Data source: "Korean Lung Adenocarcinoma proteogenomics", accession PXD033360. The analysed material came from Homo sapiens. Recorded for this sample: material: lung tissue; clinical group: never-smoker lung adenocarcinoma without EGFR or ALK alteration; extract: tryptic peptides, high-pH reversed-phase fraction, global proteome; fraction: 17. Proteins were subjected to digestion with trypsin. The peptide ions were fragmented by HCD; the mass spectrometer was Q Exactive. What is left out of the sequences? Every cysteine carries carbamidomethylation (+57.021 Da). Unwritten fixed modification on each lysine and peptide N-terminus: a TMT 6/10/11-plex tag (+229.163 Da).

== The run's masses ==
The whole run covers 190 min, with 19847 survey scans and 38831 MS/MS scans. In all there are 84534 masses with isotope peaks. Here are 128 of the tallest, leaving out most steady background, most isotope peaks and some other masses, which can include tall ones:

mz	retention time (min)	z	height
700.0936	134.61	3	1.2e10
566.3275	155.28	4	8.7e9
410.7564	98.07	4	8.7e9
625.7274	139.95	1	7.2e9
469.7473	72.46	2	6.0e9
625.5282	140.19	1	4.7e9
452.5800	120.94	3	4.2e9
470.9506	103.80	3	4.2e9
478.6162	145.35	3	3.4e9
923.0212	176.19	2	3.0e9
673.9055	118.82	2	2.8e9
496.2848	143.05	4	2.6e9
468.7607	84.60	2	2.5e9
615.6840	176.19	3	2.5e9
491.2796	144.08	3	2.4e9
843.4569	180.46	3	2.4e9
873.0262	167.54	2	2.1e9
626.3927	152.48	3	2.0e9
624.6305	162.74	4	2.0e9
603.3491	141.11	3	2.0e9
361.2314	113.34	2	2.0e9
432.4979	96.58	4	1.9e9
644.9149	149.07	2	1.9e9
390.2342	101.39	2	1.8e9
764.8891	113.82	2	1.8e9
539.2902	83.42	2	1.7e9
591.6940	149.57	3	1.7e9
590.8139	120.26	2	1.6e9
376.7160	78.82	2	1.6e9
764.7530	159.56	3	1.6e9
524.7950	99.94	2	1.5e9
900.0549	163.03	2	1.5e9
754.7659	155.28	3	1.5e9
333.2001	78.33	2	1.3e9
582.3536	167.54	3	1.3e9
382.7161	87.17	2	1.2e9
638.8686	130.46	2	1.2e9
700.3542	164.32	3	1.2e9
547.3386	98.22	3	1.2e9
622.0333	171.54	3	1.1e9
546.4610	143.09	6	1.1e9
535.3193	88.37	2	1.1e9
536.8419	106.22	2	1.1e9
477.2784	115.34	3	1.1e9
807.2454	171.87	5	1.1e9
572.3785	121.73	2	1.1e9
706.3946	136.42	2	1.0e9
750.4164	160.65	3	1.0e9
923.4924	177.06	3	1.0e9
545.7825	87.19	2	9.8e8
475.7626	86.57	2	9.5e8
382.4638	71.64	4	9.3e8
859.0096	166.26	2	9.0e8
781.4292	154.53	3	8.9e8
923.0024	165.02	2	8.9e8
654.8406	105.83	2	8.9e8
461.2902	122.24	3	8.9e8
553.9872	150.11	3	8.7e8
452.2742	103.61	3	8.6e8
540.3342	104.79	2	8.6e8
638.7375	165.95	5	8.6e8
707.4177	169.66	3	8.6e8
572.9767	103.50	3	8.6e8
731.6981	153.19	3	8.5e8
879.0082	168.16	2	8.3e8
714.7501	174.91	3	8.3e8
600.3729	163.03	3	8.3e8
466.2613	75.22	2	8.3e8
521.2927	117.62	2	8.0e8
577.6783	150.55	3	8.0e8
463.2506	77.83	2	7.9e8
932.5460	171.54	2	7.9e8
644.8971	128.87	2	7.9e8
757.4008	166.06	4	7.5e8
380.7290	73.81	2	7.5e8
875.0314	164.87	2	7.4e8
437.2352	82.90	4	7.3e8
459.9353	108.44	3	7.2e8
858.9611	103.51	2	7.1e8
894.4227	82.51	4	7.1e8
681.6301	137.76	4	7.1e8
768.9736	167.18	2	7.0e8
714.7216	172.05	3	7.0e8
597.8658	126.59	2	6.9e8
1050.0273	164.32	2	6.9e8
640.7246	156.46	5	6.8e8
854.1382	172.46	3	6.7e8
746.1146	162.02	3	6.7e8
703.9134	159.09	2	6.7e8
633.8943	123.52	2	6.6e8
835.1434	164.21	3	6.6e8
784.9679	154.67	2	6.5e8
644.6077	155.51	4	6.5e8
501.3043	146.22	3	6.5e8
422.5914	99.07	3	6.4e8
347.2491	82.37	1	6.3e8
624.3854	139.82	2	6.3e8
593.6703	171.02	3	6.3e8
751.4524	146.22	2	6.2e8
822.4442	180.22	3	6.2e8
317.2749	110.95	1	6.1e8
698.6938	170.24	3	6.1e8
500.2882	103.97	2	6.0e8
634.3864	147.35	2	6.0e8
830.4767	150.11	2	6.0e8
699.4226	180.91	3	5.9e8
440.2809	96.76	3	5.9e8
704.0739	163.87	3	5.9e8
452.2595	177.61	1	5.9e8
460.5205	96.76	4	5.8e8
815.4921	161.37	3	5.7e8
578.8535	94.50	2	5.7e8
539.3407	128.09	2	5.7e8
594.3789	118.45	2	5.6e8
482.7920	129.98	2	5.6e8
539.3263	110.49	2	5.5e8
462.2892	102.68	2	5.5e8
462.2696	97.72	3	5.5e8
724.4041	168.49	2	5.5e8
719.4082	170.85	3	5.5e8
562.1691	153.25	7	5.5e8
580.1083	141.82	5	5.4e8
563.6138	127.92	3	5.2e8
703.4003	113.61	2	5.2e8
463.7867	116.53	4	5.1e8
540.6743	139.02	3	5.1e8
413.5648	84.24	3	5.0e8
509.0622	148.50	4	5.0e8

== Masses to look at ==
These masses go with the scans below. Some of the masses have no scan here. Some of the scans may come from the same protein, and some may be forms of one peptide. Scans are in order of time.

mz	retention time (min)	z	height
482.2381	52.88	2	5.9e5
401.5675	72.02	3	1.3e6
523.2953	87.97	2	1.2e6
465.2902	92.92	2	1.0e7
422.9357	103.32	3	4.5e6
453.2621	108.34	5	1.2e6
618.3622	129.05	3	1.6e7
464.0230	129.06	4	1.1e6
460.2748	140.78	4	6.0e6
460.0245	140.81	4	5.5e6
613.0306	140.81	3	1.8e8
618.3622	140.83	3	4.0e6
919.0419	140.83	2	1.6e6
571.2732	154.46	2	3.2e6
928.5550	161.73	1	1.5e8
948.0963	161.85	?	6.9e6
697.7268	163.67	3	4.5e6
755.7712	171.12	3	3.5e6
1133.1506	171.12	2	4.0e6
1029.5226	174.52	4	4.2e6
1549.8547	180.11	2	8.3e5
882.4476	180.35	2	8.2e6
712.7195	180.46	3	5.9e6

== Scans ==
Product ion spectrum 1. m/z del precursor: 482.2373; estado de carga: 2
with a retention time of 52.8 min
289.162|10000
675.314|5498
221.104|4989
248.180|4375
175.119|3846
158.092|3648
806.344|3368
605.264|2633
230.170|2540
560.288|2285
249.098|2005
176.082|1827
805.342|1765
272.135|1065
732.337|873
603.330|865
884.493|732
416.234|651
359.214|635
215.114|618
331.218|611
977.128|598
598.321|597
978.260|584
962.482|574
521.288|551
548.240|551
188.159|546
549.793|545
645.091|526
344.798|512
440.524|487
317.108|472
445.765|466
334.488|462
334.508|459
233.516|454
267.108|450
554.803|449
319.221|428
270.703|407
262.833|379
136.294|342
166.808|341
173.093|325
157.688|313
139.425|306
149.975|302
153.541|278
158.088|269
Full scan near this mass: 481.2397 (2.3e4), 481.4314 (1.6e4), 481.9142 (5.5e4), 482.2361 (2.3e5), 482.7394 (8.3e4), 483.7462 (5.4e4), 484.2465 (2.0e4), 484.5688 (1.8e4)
Fragment matches: y1-NH3 158.092, y1 175.119, y2-NH3 215.114, tag ion 230.170, y3-NH3 272.135, y3 289.162, int. GSGD 317.108, a1 331.218, b1 359.214, b2 416.234, y6 548.240, b4 560.288, y7 605.264, b5 675.314, b6 732.337
Peptide: EGSGDGGR
Match confidence: probable

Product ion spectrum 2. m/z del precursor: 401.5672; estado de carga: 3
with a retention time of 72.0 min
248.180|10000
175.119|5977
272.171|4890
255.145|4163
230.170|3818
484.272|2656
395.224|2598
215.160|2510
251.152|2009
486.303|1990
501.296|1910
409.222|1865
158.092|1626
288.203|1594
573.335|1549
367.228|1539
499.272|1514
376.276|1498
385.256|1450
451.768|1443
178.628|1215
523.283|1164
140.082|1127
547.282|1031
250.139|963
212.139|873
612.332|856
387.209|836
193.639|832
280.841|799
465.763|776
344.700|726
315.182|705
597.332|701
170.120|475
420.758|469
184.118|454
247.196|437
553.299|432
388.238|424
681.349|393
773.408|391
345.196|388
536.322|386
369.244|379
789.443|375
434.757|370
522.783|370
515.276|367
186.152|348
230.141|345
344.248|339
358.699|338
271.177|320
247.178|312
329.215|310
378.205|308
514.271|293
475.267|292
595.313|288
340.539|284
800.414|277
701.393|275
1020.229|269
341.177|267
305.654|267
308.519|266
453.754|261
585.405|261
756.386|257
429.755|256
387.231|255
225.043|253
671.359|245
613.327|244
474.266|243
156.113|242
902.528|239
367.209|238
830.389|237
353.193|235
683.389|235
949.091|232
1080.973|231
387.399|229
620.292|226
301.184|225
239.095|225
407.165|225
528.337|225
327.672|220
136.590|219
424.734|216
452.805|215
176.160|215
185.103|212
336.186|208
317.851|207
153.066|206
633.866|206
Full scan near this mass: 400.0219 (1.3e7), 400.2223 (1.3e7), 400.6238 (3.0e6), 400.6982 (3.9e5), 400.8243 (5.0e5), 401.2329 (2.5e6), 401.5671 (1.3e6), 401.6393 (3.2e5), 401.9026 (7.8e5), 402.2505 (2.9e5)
Fragment matches: y2++ 136.590, y1-NH3 158.092, y1 175.119, b1++ 193.639, tag ion 230.170, b2++ 251.152, y2-NH3 255.145, y2 272.171, b3++ 315.182, b4++ 358.699, y3 385.256, b5++ 409.222, b6++ 465.763, b2-NH3 484.272, y4 486.303, b2 501.296, y5 573.335, b3-NH3 612.332, y6-H2O 683.389, y6 701.393, b5-NH3 800.414
Peptide: RDQSTIPR selected as M+1
Match confidence: secure

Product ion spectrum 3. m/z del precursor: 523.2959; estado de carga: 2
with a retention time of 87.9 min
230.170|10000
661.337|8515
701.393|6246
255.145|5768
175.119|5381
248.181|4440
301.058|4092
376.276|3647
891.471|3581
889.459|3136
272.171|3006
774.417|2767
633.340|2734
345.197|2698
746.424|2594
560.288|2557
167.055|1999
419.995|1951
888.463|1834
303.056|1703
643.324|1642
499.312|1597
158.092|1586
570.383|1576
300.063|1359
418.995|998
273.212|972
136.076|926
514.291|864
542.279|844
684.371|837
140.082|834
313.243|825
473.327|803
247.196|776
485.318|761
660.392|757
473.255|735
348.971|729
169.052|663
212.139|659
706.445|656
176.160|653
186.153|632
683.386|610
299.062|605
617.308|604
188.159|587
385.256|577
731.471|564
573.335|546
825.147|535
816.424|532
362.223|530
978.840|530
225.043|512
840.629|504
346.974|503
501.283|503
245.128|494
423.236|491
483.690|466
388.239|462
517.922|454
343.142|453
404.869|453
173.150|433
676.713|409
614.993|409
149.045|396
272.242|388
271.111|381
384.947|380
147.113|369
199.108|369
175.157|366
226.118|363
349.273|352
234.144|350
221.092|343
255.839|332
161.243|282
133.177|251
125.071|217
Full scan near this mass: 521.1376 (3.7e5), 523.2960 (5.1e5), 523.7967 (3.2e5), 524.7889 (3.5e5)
Fragment matches: y1-NH3 158.092, y1 175.119, tag ion 230.170, y2-NH3 255.145, y2 272.171, b1 345.197, y3 385.256, b2 473.255, p-H2O++ 514.291, b3-H2O 542.279, b3 560.288, y5 573.335, a4 633.340, b4-H2O 643.324, b4 661.337, y6-H2O 683.386, y6-NH3 684.371, y6 701.393, a5 746.424, b5 774.417
Peptide: DQSTIPR
Match confidence: secure

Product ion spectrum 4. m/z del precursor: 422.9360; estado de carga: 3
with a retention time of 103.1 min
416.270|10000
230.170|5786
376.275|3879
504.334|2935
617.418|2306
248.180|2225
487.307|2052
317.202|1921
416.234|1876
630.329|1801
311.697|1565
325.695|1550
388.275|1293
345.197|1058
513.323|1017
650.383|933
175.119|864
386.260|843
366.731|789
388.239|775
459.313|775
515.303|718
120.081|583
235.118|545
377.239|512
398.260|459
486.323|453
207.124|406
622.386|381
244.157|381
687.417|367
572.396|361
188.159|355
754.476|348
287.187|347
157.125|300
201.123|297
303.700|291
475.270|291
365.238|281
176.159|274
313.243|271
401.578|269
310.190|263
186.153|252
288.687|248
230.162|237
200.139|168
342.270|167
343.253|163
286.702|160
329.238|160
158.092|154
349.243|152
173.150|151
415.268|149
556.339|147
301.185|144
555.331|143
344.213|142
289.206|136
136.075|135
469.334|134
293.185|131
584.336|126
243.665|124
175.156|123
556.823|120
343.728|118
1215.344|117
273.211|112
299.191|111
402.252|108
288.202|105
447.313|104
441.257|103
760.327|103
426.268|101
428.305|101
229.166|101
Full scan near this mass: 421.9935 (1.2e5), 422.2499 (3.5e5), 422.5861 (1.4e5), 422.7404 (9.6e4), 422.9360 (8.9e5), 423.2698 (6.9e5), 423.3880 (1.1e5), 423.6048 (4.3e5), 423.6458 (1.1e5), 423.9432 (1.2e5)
Fragment matches: int. PH-CO 207.124, tag ion 230.170, int. PH 235.118, y2-NH3++ 244.157, a1 289.206, b1 317.202, b4++ 325.695, y1 376.275, a2 388.275, b2-H2O 398.260, b2 416.270, y5++ 426.268, y2-H2O 486.323, y2-NH3 487.307, y2 504.334, b3 513.323, y3 617.418, a4 622.386, b4 650.383, y4 754.476
Peptide: SVPHLQK
Match confidence: secure

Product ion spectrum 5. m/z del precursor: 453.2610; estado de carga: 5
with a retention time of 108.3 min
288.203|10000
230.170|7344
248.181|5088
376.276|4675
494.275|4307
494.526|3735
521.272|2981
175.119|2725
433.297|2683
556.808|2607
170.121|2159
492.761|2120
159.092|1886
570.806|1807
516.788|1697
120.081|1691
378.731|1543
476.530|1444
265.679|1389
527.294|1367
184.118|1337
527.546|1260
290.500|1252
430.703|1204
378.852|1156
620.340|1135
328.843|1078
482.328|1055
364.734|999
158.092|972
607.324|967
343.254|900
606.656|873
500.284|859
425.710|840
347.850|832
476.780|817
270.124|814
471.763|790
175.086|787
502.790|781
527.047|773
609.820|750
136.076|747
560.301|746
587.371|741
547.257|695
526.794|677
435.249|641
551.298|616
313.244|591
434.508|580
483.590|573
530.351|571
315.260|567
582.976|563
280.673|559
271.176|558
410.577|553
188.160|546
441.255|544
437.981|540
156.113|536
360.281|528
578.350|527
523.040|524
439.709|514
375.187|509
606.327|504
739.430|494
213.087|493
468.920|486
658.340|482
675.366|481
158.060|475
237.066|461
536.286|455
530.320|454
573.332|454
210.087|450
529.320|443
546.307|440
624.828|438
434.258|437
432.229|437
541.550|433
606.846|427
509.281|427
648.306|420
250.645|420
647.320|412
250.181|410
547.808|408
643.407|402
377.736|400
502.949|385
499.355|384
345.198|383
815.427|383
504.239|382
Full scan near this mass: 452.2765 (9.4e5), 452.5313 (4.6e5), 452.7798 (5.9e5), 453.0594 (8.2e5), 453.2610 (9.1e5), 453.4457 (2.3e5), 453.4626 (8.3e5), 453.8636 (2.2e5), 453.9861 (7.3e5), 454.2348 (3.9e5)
Fragment matches: immonium F 120.081, y1-NH3 158.092, y1 175.119, tag ion 230.170, b2++ 250.181, y4++ 250.645, y2-NH3 271.176, y2 288.203, a1 315.260, b1 343.254, b4++ 378.731, y8+++ 410.577, b9+++ 468.920, b2-NH3 482.328, b2 499.355, y4 500.284, b6++ 516.788, b7-H2O++ 551.298, b7++ 560.301, y8-NH3++ 606.846, b8++ 624.828, int. ERK 643.407, b4-NH3 739.430
Peptide: LRQEFESERKPDLR selected as M+1
Match confidence: secure

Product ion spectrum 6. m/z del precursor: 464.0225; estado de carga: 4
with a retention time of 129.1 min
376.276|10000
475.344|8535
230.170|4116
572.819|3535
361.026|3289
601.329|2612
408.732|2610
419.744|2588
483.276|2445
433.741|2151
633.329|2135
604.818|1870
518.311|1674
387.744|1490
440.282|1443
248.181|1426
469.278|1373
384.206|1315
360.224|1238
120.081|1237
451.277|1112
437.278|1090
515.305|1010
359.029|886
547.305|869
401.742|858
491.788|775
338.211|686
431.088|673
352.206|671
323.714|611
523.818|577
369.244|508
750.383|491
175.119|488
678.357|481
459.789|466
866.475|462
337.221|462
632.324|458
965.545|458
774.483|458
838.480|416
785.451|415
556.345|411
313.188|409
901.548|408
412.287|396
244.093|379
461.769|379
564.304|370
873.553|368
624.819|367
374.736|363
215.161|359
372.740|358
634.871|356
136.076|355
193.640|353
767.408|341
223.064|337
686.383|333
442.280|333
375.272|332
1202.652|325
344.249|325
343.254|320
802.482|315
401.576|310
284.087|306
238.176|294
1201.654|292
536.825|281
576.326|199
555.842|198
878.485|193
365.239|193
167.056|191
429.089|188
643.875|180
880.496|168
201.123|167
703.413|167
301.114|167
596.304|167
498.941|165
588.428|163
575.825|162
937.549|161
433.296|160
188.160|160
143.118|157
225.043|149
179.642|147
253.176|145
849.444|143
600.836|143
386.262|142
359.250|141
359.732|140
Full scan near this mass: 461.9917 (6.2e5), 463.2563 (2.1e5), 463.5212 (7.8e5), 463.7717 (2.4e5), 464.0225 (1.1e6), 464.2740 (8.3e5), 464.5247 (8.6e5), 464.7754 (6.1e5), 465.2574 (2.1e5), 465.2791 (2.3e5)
Fragment matches: immonium F 120.081, b1++ 193.640, tag ion 230.170, y2++ 238.176, int. QDG 301.114, y1-NH3 359.250, y1 376.276, b4++ 384.206, b5++ 433.741, y2 475.344, b6++ 483.276, b7++ 547.305, y3 588.428, b8-NH3++ 596.304, b8++ 604.818, b9-NH3++ 624.819, b9++ 633.329, b4-CH4SO 703.413, b4-NH3 750.383, b4 767.408, b5-CH4SO 802.482, a5 838.480, b5-NH3 849.444, b5 866.475, b6-CH4SO 901.548, a6 937.549, b6 965.545, b9-CH4SO 1201.654, b9-CH4SO M+1 1202.652
Peptide: RFSM[+15.9949]VVQDGIVK
Match confidence: secure

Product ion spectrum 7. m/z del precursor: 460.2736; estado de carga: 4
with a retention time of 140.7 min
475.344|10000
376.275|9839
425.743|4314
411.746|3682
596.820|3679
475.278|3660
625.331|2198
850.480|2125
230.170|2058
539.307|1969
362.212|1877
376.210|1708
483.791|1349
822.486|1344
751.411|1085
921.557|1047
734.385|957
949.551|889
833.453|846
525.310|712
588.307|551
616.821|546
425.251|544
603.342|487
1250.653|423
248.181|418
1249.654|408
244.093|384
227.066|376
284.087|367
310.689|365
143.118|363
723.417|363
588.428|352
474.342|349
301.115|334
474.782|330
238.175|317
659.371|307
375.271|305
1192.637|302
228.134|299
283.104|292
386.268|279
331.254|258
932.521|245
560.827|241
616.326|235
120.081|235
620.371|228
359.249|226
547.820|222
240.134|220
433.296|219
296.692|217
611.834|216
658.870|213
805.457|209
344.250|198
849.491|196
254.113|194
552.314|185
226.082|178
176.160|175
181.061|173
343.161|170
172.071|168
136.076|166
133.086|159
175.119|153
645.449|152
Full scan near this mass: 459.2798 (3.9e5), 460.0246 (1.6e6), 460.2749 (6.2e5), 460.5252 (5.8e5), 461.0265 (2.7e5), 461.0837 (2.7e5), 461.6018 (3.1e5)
Fragment matches: immonium F 120.081, int. VQ 228.134, tag ion 230.170, y2++ 238.175, int. QD 244.093, int. QDG 301.115, b3++ 310.689, int. VQD 343.161, y1-NH3 359.249, b4++ 376.210, y1 376.275, b1 386.268, b5++ 425.743, b6++ 475.278, y2 475.344, b7++ 539.307, b8-NH3++ 588.307, y3 588.428, b8++ 596.820, b3-NH3 603.342, b9-H2O++ 616.326, b9-NH3++ 616.821, b3 620.371, b9++ 625.331, y4 645.449, a4 723.417, b4-NH3 734.385, b4 751.411, a5 822.486, b5-NH3 833.453, b5 850.480, a6 921.557, b6-NH3 932.521, b6 949.551, b8 1192.637, b9 1249.654, b9 M+1 1250.653
Peptide: RFSMVVQDGIVK selected as M+1
Match confidence: secure

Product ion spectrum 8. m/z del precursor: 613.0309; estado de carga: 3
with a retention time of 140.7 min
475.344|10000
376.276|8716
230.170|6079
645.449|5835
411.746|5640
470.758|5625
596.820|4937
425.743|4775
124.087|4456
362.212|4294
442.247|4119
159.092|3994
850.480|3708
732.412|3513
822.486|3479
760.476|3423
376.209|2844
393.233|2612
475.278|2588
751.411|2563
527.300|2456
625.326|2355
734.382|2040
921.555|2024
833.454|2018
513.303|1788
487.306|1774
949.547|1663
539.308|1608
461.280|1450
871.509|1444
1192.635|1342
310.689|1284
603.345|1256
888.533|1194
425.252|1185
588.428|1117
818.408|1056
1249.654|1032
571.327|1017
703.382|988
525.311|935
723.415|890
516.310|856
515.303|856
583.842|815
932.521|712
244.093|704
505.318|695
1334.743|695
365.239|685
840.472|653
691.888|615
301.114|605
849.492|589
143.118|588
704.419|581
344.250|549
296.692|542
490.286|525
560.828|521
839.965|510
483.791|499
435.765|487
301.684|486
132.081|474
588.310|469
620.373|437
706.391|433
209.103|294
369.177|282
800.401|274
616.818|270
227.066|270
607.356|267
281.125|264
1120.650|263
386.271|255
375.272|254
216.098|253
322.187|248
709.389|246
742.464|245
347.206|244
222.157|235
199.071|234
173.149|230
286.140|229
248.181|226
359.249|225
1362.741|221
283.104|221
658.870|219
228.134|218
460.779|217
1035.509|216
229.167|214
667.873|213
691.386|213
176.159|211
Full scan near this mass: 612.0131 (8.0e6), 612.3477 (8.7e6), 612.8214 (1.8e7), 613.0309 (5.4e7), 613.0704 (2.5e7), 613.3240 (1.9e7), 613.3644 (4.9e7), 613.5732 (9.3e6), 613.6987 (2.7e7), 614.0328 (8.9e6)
Compared with scan 6, this peptide measures about 15.99 Da lighter. Recurring here: scan 6's y1, y2 and y3. Moved by the same mass, divided by the ion's charge: scan 6's b4 to 751.411, b4++ to 376.209, b5 to 850.480, b5++ to 425.743, b6 to 949.547.
Fragment matches: int. QD-CO 216.098, int. VQ 228.134, tag ion 230.170, int. QD 244.093, int. DGI 286.140, int. QDG 301.114, b3-H2O++ 301.684, b3++ 310.689, y1-NH3 359.249, b4++ 376.209, y1 376.276, b1 386.271, b5++ 425.743, y6-H2O++ 435.765, b6++ 475.278, y2 475.344, b2-NH3 516.310, b7++ 539.308, b8-NH3++ 588.310, y3 588.428, b8++ 596.820, b3-NH3 603.345, p-NH3+++ 607.356, b9-NH3++ 616.818, b3 620.373, b9++ 625.326, y4 645.449, a4 723.415, b4-NH3 734.382, y5-H2O 742.464, b4 751.411, y5 760.476, a5 822.486, b5-NH3 833.454, b5 850.480, y6-NH3 871.509, y6 888.533, a6 921.555, b6-NH3 932.521, b6 949.547, b8 1192.635, b9 1249.654, a10 1334.743, b10 1362.741
Peptide: RFSMVVQDGIVK
Match confidence: secure

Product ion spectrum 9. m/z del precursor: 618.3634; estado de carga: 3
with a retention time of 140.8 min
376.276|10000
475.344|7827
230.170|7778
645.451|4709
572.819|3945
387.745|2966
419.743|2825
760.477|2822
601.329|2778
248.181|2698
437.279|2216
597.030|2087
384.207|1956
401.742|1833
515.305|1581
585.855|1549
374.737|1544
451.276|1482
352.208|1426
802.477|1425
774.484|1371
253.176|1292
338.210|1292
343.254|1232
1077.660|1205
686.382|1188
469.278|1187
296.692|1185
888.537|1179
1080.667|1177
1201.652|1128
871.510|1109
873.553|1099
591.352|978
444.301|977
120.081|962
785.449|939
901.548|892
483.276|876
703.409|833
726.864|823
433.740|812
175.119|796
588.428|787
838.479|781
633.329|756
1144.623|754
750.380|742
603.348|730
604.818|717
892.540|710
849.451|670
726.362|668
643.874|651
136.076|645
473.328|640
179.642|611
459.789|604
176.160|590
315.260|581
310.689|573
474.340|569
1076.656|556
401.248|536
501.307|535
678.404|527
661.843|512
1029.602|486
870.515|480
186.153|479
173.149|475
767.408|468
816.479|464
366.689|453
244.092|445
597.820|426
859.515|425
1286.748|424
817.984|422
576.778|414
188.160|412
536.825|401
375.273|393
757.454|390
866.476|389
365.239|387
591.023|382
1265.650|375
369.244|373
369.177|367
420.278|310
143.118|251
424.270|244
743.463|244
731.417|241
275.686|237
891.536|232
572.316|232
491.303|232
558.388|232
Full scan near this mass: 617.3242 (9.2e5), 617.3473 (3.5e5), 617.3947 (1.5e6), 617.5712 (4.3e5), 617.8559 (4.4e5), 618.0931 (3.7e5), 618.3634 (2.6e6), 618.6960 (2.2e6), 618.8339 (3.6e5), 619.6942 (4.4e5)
Same neutral mass as scan 6, at another charge, but 12 min later. The peaks in common include scan 6's b5, b5++, b6++, b8++, b9++, y1, y2 and y3.
Fragment matches: immonium F 120.081, tag ion 230.170, b3++ 310.689, y1 376.276, b4++ 384.207, b5++ 433.740, y2 475.344, b6++ 483.276, y3 588.428, p-CH4SO+++ 597.030, b3-NH3 603.348, b8++ 604.818, b9++ 633.329, y4 645.451, b4-CH4SO 703.409, b4-NH3 750.380, y5 760.477, b4 767.408, b5-CH4SO 802.477, a5 838.479, b5-NH3 849.451, b5 866.476, y6-NH3 871.510, y6 888.537, b6-CH4SO 901.548, b7-CH4SO 1029.602, b8-CH4SO 1144.623, b9-CH4SO 1201.652, b9 1265.650
Peptide: RFSM[+15.9949]VVQDGIVK
Match confidence: secure

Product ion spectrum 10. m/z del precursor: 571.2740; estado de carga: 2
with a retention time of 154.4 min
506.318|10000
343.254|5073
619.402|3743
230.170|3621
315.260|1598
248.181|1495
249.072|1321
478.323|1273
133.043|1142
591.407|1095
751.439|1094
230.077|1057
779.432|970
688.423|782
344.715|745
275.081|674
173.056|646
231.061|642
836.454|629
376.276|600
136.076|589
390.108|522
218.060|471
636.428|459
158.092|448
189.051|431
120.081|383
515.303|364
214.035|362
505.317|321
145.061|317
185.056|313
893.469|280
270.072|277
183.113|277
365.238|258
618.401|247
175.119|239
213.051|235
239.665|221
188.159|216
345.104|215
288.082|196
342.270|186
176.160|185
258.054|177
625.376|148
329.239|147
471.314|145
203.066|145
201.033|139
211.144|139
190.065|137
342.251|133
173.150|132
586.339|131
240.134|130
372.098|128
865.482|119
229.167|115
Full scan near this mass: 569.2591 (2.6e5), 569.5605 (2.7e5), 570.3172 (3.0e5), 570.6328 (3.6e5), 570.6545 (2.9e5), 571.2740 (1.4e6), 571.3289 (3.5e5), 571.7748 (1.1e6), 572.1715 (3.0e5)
Fragment matches: immonium C(cam) 133.043, immonium Y 136.076, int. GD-CO 145.061, int. GD 173.056, int. CG-CO 190.065, int. CG 218.060, int. GGD 230.077, tag ion 230.170, y2-H2O 231.061, y2 249.072, int. CGG 275.081, y3-H2O 288.082, a1 315.260, b1 343.254, y4-H2O 345.104, int. CGGD 390.108, a2 478.323, b2 506.318, a3 591.407, b3 619.402, a4 751.439, b4 779.432, b5 836.454, a6 865.482, b6 893.469
Peptide: LYLCGGDD
Match confidence: secure

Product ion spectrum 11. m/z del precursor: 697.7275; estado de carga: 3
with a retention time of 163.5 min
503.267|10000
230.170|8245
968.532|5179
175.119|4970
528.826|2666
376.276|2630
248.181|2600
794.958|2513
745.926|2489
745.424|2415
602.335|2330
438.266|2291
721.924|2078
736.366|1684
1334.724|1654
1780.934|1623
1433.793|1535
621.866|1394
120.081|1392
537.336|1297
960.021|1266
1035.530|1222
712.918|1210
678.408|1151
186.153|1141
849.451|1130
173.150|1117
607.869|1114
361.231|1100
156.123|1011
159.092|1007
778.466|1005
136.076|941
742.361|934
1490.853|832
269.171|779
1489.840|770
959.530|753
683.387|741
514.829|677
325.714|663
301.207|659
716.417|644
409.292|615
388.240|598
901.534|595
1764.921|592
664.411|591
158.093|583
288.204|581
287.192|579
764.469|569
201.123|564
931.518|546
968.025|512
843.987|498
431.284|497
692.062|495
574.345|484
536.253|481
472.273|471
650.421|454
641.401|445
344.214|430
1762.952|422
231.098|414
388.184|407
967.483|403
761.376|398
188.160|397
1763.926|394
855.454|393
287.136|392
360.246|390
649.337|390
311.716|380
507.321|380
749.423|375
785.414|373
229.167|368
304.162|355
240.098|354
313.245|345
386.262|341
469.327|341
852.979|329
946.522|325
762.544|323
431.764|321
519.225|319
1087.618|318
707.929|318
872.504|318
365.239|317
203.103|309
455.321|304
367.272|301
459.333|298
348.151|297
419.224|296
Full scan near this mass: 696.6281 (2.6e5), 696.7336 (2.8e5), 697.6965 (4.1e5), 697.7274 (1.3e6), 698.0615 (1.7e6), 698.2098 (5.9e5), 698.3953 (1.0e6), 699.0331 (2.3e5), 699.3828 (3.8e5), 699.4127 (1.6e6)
Fragment matches: y1-NH3 158.093, immonium W 159.092, y1 175.119, int. IS 201.123, int. TE-CO 203.103, tag ion 230.170, int. TE 231.098, y2-NH3 287.136, b1 287.192, y2 304.162, a2 360.246, y3-NH3 388.184, b2 388.240, int. PK 455.321, b3 503.267, y4-NH3 519.225, b6++ 528.826, y4 536.253, b4 602.335, b7++ 621.866, int. PKW 641.401, y5 649.337, b8++ 678.408, b9-H2O++ 712.918, b9++ 721.924, y6 736.366, y10++ 745.424, y10++ M+1 745.926, b10++ 778.466, y11++ 794.958, b11++ 843.987, y7 849.451, y8 1035.530, y10 1489.840, y10 M+1 1490.853
Peptide: GTDVPKWISIMTER
Match confidence: secure

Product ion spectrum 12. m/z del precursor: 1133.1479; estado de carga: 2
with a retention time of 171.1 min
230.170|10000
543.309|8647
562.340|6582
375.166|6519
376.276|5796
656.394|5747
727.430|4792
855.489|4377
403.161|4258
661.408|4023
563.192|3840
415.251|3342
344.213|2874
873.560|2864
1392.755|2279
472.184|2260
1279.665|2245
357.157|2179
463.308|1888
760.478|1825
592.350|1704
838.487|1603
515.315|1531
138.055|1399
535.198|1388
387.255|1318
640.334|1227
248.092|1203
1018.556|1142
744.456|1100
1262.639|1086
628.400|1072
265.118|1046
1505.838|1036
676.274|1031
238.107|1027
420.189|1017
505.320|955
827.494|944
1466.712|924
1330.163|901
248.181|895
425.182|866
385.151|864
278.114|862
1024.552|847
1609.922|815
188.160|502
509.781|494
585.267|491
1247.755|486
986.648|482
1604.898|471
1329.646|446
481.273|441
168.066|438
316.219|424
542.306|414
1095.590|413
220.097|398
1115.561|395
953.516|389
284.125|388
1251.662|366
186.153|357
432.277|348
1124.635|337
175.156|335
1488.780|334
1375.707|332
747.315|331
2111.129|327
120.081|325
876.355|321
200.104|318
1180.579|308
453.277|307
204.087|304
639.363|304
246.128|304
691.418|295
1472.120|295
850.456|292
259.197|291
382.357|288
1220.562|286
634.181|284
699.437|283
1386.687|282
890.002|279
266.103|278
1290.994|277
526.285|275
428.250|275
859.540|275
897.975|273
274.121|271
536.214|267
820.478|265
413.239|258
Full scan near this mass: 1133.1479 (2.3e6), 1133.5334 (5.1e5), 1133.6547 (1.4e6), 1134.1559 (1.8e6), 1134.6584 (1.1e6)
Fragment matches: immonium F 120.081, int. AQ 200.104, tag ion 230.170, int. YN 278.114, a1 316.219, b1 344.213, y1 376.276, a2 387.255, b2 415.251, int. YNF 425.182, y2 505.320, a3 515.315, b3-NH3 526.285, b3 543.309, y3 562.340, a4 628.400, b4-NH3 639.363, b4 656.394, y4 661.408, a5 699.437, b5 727.430, y5 760.478, a6 827.494, b6 855.489, y6 873.560, y7 986.648, b7 1018.556, b8-NH3 1115.561, p-NH3++ 1124.635, y9 1247.755, a9 1251.662, b9-NH3 1262.639, b9 1279.665, b10 1392.755, b11 1505.838, b12 1604.898, y12 1609.922
Peptide: NAQLAQYNFILVVGEK
Match confidence: probable

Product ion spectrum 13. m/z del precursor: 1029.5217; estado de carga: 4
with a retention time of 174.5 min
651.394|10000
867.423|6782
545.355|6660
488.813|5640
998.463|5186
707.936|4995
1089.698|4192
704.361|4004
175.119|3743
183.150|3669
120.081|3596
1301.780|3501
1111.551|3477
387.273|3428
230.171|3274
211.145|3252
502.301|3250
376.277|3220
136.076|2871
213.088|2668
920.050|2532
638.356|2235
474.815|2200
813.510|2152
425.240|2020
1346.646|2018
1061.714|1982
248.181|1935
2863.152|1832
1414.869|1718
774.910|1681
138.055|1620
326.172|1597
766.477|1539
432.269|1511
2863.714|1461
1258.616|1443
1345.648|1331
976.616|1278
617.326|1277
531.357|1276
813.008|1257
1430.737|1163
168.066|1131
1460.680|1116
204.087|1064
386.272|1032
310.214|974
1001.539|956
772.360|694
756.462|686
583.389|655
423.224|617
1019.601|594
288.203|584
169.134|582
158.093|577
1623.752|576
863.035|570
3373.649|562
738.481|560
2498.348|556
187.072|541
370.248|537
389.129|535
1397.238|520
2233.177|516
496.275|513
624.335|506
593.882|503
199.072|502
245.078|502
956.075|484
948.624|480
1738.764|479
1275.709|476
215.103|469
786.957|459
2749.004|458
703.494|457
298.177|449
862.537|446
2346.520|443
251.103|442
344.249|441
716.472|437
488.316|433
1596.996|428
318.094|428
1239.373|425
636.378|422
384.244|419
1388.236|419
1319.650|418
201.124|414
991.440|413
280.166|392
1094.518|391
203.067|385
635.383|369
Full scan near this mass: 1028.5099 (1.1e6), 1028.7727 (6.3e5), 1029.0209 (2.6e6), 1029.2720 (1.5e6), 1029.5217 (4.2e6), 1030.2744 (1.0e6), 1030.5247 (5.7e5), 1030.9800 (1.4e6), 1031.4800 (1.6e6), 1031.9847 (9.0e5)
Fragment matches: immonium F 120.081, immonium Y 136.076, y1-NH3 158.093, y1 175.119, tag ion 230.171, int. SIP-H2O 280.166, y2 288.203, int. SIP 298.177, int. PIV 310.214, int. SDD 318.094, int. IPD 326.172, y3-NH3 370.248, b1 386.272, y3 387.273, int. SGED 389.129, int. PDIP 423.224, int. PIVD 425.240, int. PIVDA 496.275, y4 502.301, y5 617.326, int. PIVDAQ 624.335, y6 704.361, b5-CH4SO 766.477, y7 867.423, b7-CH4SO 976.616, y8 998.463, b8-CH4SO 1089.698, y9-NH3 1094.518, y9 1111.551, y10 1258.616, b10-CH4SO 1301.780, y11 1345.648, y11 M+1 1346.646, b11-CH4SO 1414.869, y12 1460.680, y13 1623.752, y14 1738.764
Peptide: RPM[+15.9949]SIPIIPDIPIVDAQSGEDYDSFLMYSDDVLR selected as M+2
Match confidence: uncertain
Alternative assignments: RP[+15.9949]MSIPIIPDIPIVDAQSGEDYDSFLMYSDDVLR selected as M+2 (outside chance); RPMSIP[+15.9949]IIPDIPIVDAQSGEDYDSFLMYSDDVLR selected as M+2 (outside chance); RPMSIPIIP[+15.9949]DIPIVDAQSGEDYDSFLMYSDDVLR selected as M+2 (outside chance)
These differ only in where the modification sits.

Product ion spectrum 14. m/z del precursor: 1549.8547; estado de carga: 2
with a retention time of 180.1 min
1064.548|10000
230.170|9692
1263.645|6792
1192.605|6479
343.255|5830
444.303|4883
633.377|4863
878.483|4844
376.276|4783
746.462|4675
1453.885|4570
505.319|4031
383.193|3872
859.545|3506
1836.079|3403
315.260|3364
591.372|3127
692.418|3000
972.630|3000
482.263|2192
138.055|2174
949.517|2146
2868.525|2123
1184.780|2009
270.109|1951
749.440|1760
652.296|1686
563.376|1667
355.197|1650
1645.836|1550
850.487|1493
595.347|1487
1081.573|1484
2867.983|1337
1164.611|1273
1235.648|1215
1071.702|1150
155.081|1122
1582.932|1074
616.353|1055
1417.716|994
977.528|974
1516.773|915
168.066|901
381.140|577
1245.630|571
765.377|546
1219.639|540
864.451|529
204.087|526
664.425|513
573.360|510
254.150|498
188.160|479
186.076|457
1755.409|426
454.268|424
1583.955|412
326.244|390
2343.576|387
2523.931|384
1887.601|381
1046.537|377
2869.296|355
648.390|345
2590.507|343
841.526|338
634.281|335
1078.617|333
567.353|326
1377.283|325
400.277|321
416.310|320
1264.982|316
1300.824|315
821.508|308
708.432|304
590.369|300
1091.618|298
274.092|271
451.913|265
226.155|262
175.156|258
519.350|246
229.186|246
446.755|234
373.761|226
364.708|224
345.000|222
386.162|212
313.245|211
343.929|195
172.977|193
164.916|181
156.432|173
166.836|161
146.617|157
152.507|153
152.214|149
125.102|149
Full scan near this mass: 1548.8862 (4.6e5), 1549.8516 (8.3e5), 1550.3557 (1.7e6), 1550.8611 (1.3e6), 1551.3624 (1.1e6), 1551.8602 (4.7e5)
Fragment matches: int. PG 155.081, tag ion 230.170, int. PGV 254.150, int. PGD 270.109, a1 315.260, int. IVL 326.244, b1 343.255, y1 376.276, int. PGVE 383.193, a2 416.310, b2 444.303, int. PGDIV 482.263, y2 505.319, a3 563.376, b3-H2O 573.360, b3 591.372, int. PGDIVL 595.347, y3-NH3 616.353, y3 633.377, a4 664.425, b4 692.418, y4 746.462, b5 749.440, a6 850.487, y5 859.545, b6 878.483, b7 949.517, y6 972.630, b8-H2O 1046.537, b8 1064.548, y7 1071.702, a9 1164.611, y8 1184.780, b9 1192.605, a10 1235.648, b10-H2O 1245.630, b10 1263.645, b12 1417.716, y11 1453.885, b13 1516.773, y12 1582.932, b14 1645.836, y15 1836.079
Peptide: ITFTGEADQAPGVEPGDIVLLLQEK
Match confidence: secure

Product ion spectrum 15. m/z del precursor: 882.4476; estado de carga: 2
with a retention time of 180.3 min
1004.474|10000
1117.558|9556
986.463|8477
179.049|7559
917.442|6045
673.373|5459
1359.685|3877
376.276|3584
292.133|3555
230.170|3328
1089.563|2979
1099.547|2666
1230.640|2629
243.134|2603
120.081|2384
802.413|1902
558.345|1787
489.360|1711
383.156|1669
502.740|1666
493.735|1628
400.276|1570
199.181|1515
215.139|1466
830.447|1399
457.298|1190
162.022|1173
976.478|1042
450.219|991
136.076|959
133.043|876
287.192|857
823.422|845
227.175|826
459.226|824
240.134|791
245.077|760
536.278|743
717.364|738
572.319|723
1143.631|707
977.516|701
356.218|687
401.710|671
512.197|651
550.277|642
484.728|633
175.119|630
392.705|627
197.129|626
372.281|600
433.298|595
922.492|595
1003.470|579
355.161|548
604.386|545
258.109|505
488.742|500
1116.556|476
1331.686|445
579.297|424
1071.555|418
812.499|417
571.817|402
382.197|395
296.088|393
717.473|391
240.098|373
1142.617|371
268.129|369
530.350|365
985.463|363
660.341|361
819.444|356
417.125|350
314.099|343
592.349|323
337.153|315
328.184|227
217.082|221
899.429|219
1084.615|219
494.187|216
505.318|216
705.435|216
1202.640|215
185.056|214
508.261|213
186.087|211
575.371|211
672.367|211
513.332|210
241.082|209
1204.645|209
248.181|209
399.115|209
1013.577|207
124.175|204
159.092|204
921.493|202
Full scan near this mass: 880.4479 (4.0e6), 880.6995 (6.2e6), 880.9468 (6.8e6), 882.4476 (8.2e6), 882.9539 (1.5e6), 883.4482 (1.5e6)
Fragment matches: immonium C(cam) 133.043, y1 179.049, int. LI-CO 199.181, int. IE-CO 215.139, int. TD 217.082, int. LI 227.175, tag ion 230.170, int. IE 243.134, int. DE 245.077, b1 287.192, y2 292.133, int. LIE 356.218, a2 372.281, b2 400.276, b3 457.298, a4 530.350, b4 558.345, b5 673.373, b6 802.413, b7-H2O 899.429, b7 917.442, a8 976.478, b8-H2O 986.463, b8 1004.474, a9 1089.563, b9-H2O 1099.547, b9 1117.558, a10 1202.640, b10 1230.640, a11 1331.686, b11 1359.685
Peptide: GLGTDEDSLIEIIC
Match confidence: secure

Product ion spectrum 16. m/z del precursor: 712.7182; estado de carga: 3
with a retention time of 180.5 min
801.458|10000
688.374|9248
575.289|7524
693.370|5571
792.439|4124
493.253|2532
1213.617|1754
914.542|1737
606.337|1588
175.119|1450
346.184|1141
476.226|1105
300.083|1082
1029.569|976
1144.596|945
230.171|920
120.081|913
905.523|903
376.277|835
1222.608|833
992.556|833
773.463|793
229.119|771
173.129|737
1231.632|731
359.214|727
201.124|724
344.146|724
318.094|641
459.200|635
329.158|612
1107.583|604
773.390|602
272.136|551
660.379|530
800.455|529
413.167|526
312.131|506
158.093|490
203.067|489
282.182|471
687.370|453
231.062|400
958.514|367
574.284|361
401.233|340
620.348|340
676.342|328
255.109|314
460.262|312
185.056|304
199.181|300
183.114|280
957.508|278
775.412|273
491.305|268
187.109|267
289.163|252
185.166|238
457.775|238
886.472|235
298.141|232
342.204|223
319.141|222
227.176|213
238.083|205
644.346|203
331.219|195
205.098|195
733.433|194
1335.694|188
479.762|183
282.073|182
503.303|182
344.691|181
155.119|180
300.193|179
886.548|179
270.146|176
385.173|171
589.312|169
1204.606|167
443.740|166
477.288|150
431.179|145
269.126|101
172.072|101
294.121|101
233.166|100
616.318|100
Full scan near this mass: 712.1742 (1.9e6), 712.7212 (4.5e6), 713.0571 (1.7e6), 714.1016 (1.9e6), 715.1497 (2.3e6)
Fragment matches: immonium F 120.081, y1-NH3 158.093, int. GN 172.072, int. SL-CO 173.129, y1 175.119, int. SL-H2O 183.114, int. DS-H2O 185.056, int. VS 187.109, int. LL-CO 199.181, int. SL 201.124, int. DS 203.067, int. FG 205.098, int. LL 227.176, int. DL 229.119, tag ion 230.171, int. DD 231.062, y2-NH3 272.136, int. SLV-H2O 282.182, y2 289.163, int. DDS-H2O 300.083, int. SLV 300.193, int. DDS 318.094, int. FGN 319.141, y3-NH3 329.158, a1 331.219, int. DLL 342.204, int. LDD 344.146, y3 346.184, b1 359.214, int. LDDS 431.179, b2 460.262, y4-NH3 476.226, y4 493.253, b3 575.289, y5-NH3 589.312, y5 606.337, a4 660.379, y6-NH3 676.342, b4 688.374, y6 693.370, a5 773.463, y7-NH3 775.412, y7 792.439, b5 801.458, a6 886.548, y8 905.523, b6 914.542, y9 992.556, b7 1029.569, y10 1107.583, b8 1144.596, y11-H2O 1204.606, b9-H2O 1213.617, y11 1222.608, b9 1231.632, y12 1335.694
Peptide: ETDLLLDDSLVSIFGNR
Match confidence: secure

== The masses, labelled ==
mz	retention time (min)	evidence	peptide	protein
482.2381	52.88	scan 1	EGSGDGGR	TARS1
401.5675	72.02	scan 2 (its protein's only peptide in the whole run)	RDQSTIPR selected as M+1	SMG1 (rests on one peptide)
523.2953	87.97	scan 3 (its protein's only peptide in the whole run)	DQSTIPR	SMG1 (rests on one peptide)
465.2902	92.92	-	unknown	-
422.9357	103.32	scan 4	SVPHLQK	ANXA2 (or a close relative)
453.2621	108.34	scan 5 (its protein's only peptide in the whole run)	LRQEFESERKPDLR selected as M+1	ARHGAP30 (rests on one peptide)
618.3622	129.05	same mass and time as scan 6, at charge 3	RFSM[+15.9949]VVQDGIVK	PRDX5
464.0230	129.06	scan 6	RFSM[+15.9949]VVQDGIVK	PRDX5
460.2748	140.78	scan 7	RFSMVVQDGIVK selected as M+1	PRDX5
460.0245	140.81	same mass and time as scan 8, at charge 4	RFSMVVQDGIVK	PRDX5
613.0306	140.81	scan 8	RFSMVVQDGIVK	PRDX5
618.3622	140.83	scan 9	RFSM[+15.9949]VVQDGIVK	PRDX5
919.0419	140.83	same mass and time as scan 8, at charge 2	RFSMVVQDGIVK	PRDX5
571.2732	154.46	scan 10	LYLCGGDD	ANXA2 (or a close relative)
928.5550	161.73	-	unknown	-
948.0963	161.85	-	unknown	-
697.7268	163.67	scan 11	GTDVPKWISIMTER	ANXA2 (or a close relative)
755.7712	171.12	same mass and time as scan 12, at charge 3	NAQLAQYNFILVVGEK	TARS1 (or a close relative)
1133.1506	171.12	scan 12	NAQLAQYNFILVVGEK	TARS1 (or a close relative)
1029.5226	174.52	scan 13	RPM[+15.9949]SIPIIPDIPIVDAQSGEDYDSFLMYSDDVLR selected as M+2 (uncertain)	ITGB4, if the peptide is right
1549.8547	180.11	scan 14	ITFTGEADQAPGVEPGDIVLLLQEK	DNAJA2
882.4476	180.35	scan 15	GLGTDEDSLIEIIC	ANXA2 (or a close relative)
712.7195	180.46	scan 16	ETDLLLDDSLVSIFGNR	PRDX5

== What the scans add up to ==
- Scans 1 and 12: 2 peptides of Threonine--tRNA ligase 1, cytoplasmic (TARS1, P26639). These scans cover residues 37-44 and 664-679 of its 723 residues. 1 of the peptides could also come from a close relative.
- Scans 2 and 3: 2 peptides of Serine/threonine-protein kinase SMG1 (SMG1, Q96Q15). These scans cover residues 896-903 of its 3661 residues.
- Scans 4, 10, 11 and 15: 4 peptides of Annexin A2 (ANXA2, P07355). These scans cover residues 120-133, 207-227 and 332-339 of its 339 residues. Each could also come from a close relative.
- Scans 6, 7, 8, 9 and 16: 2 peptides of Peroxiredoxin-5, mitochondrial (PRDX5, P30044). These scans cover residues 160-176 and 180-191 of its 214 residues.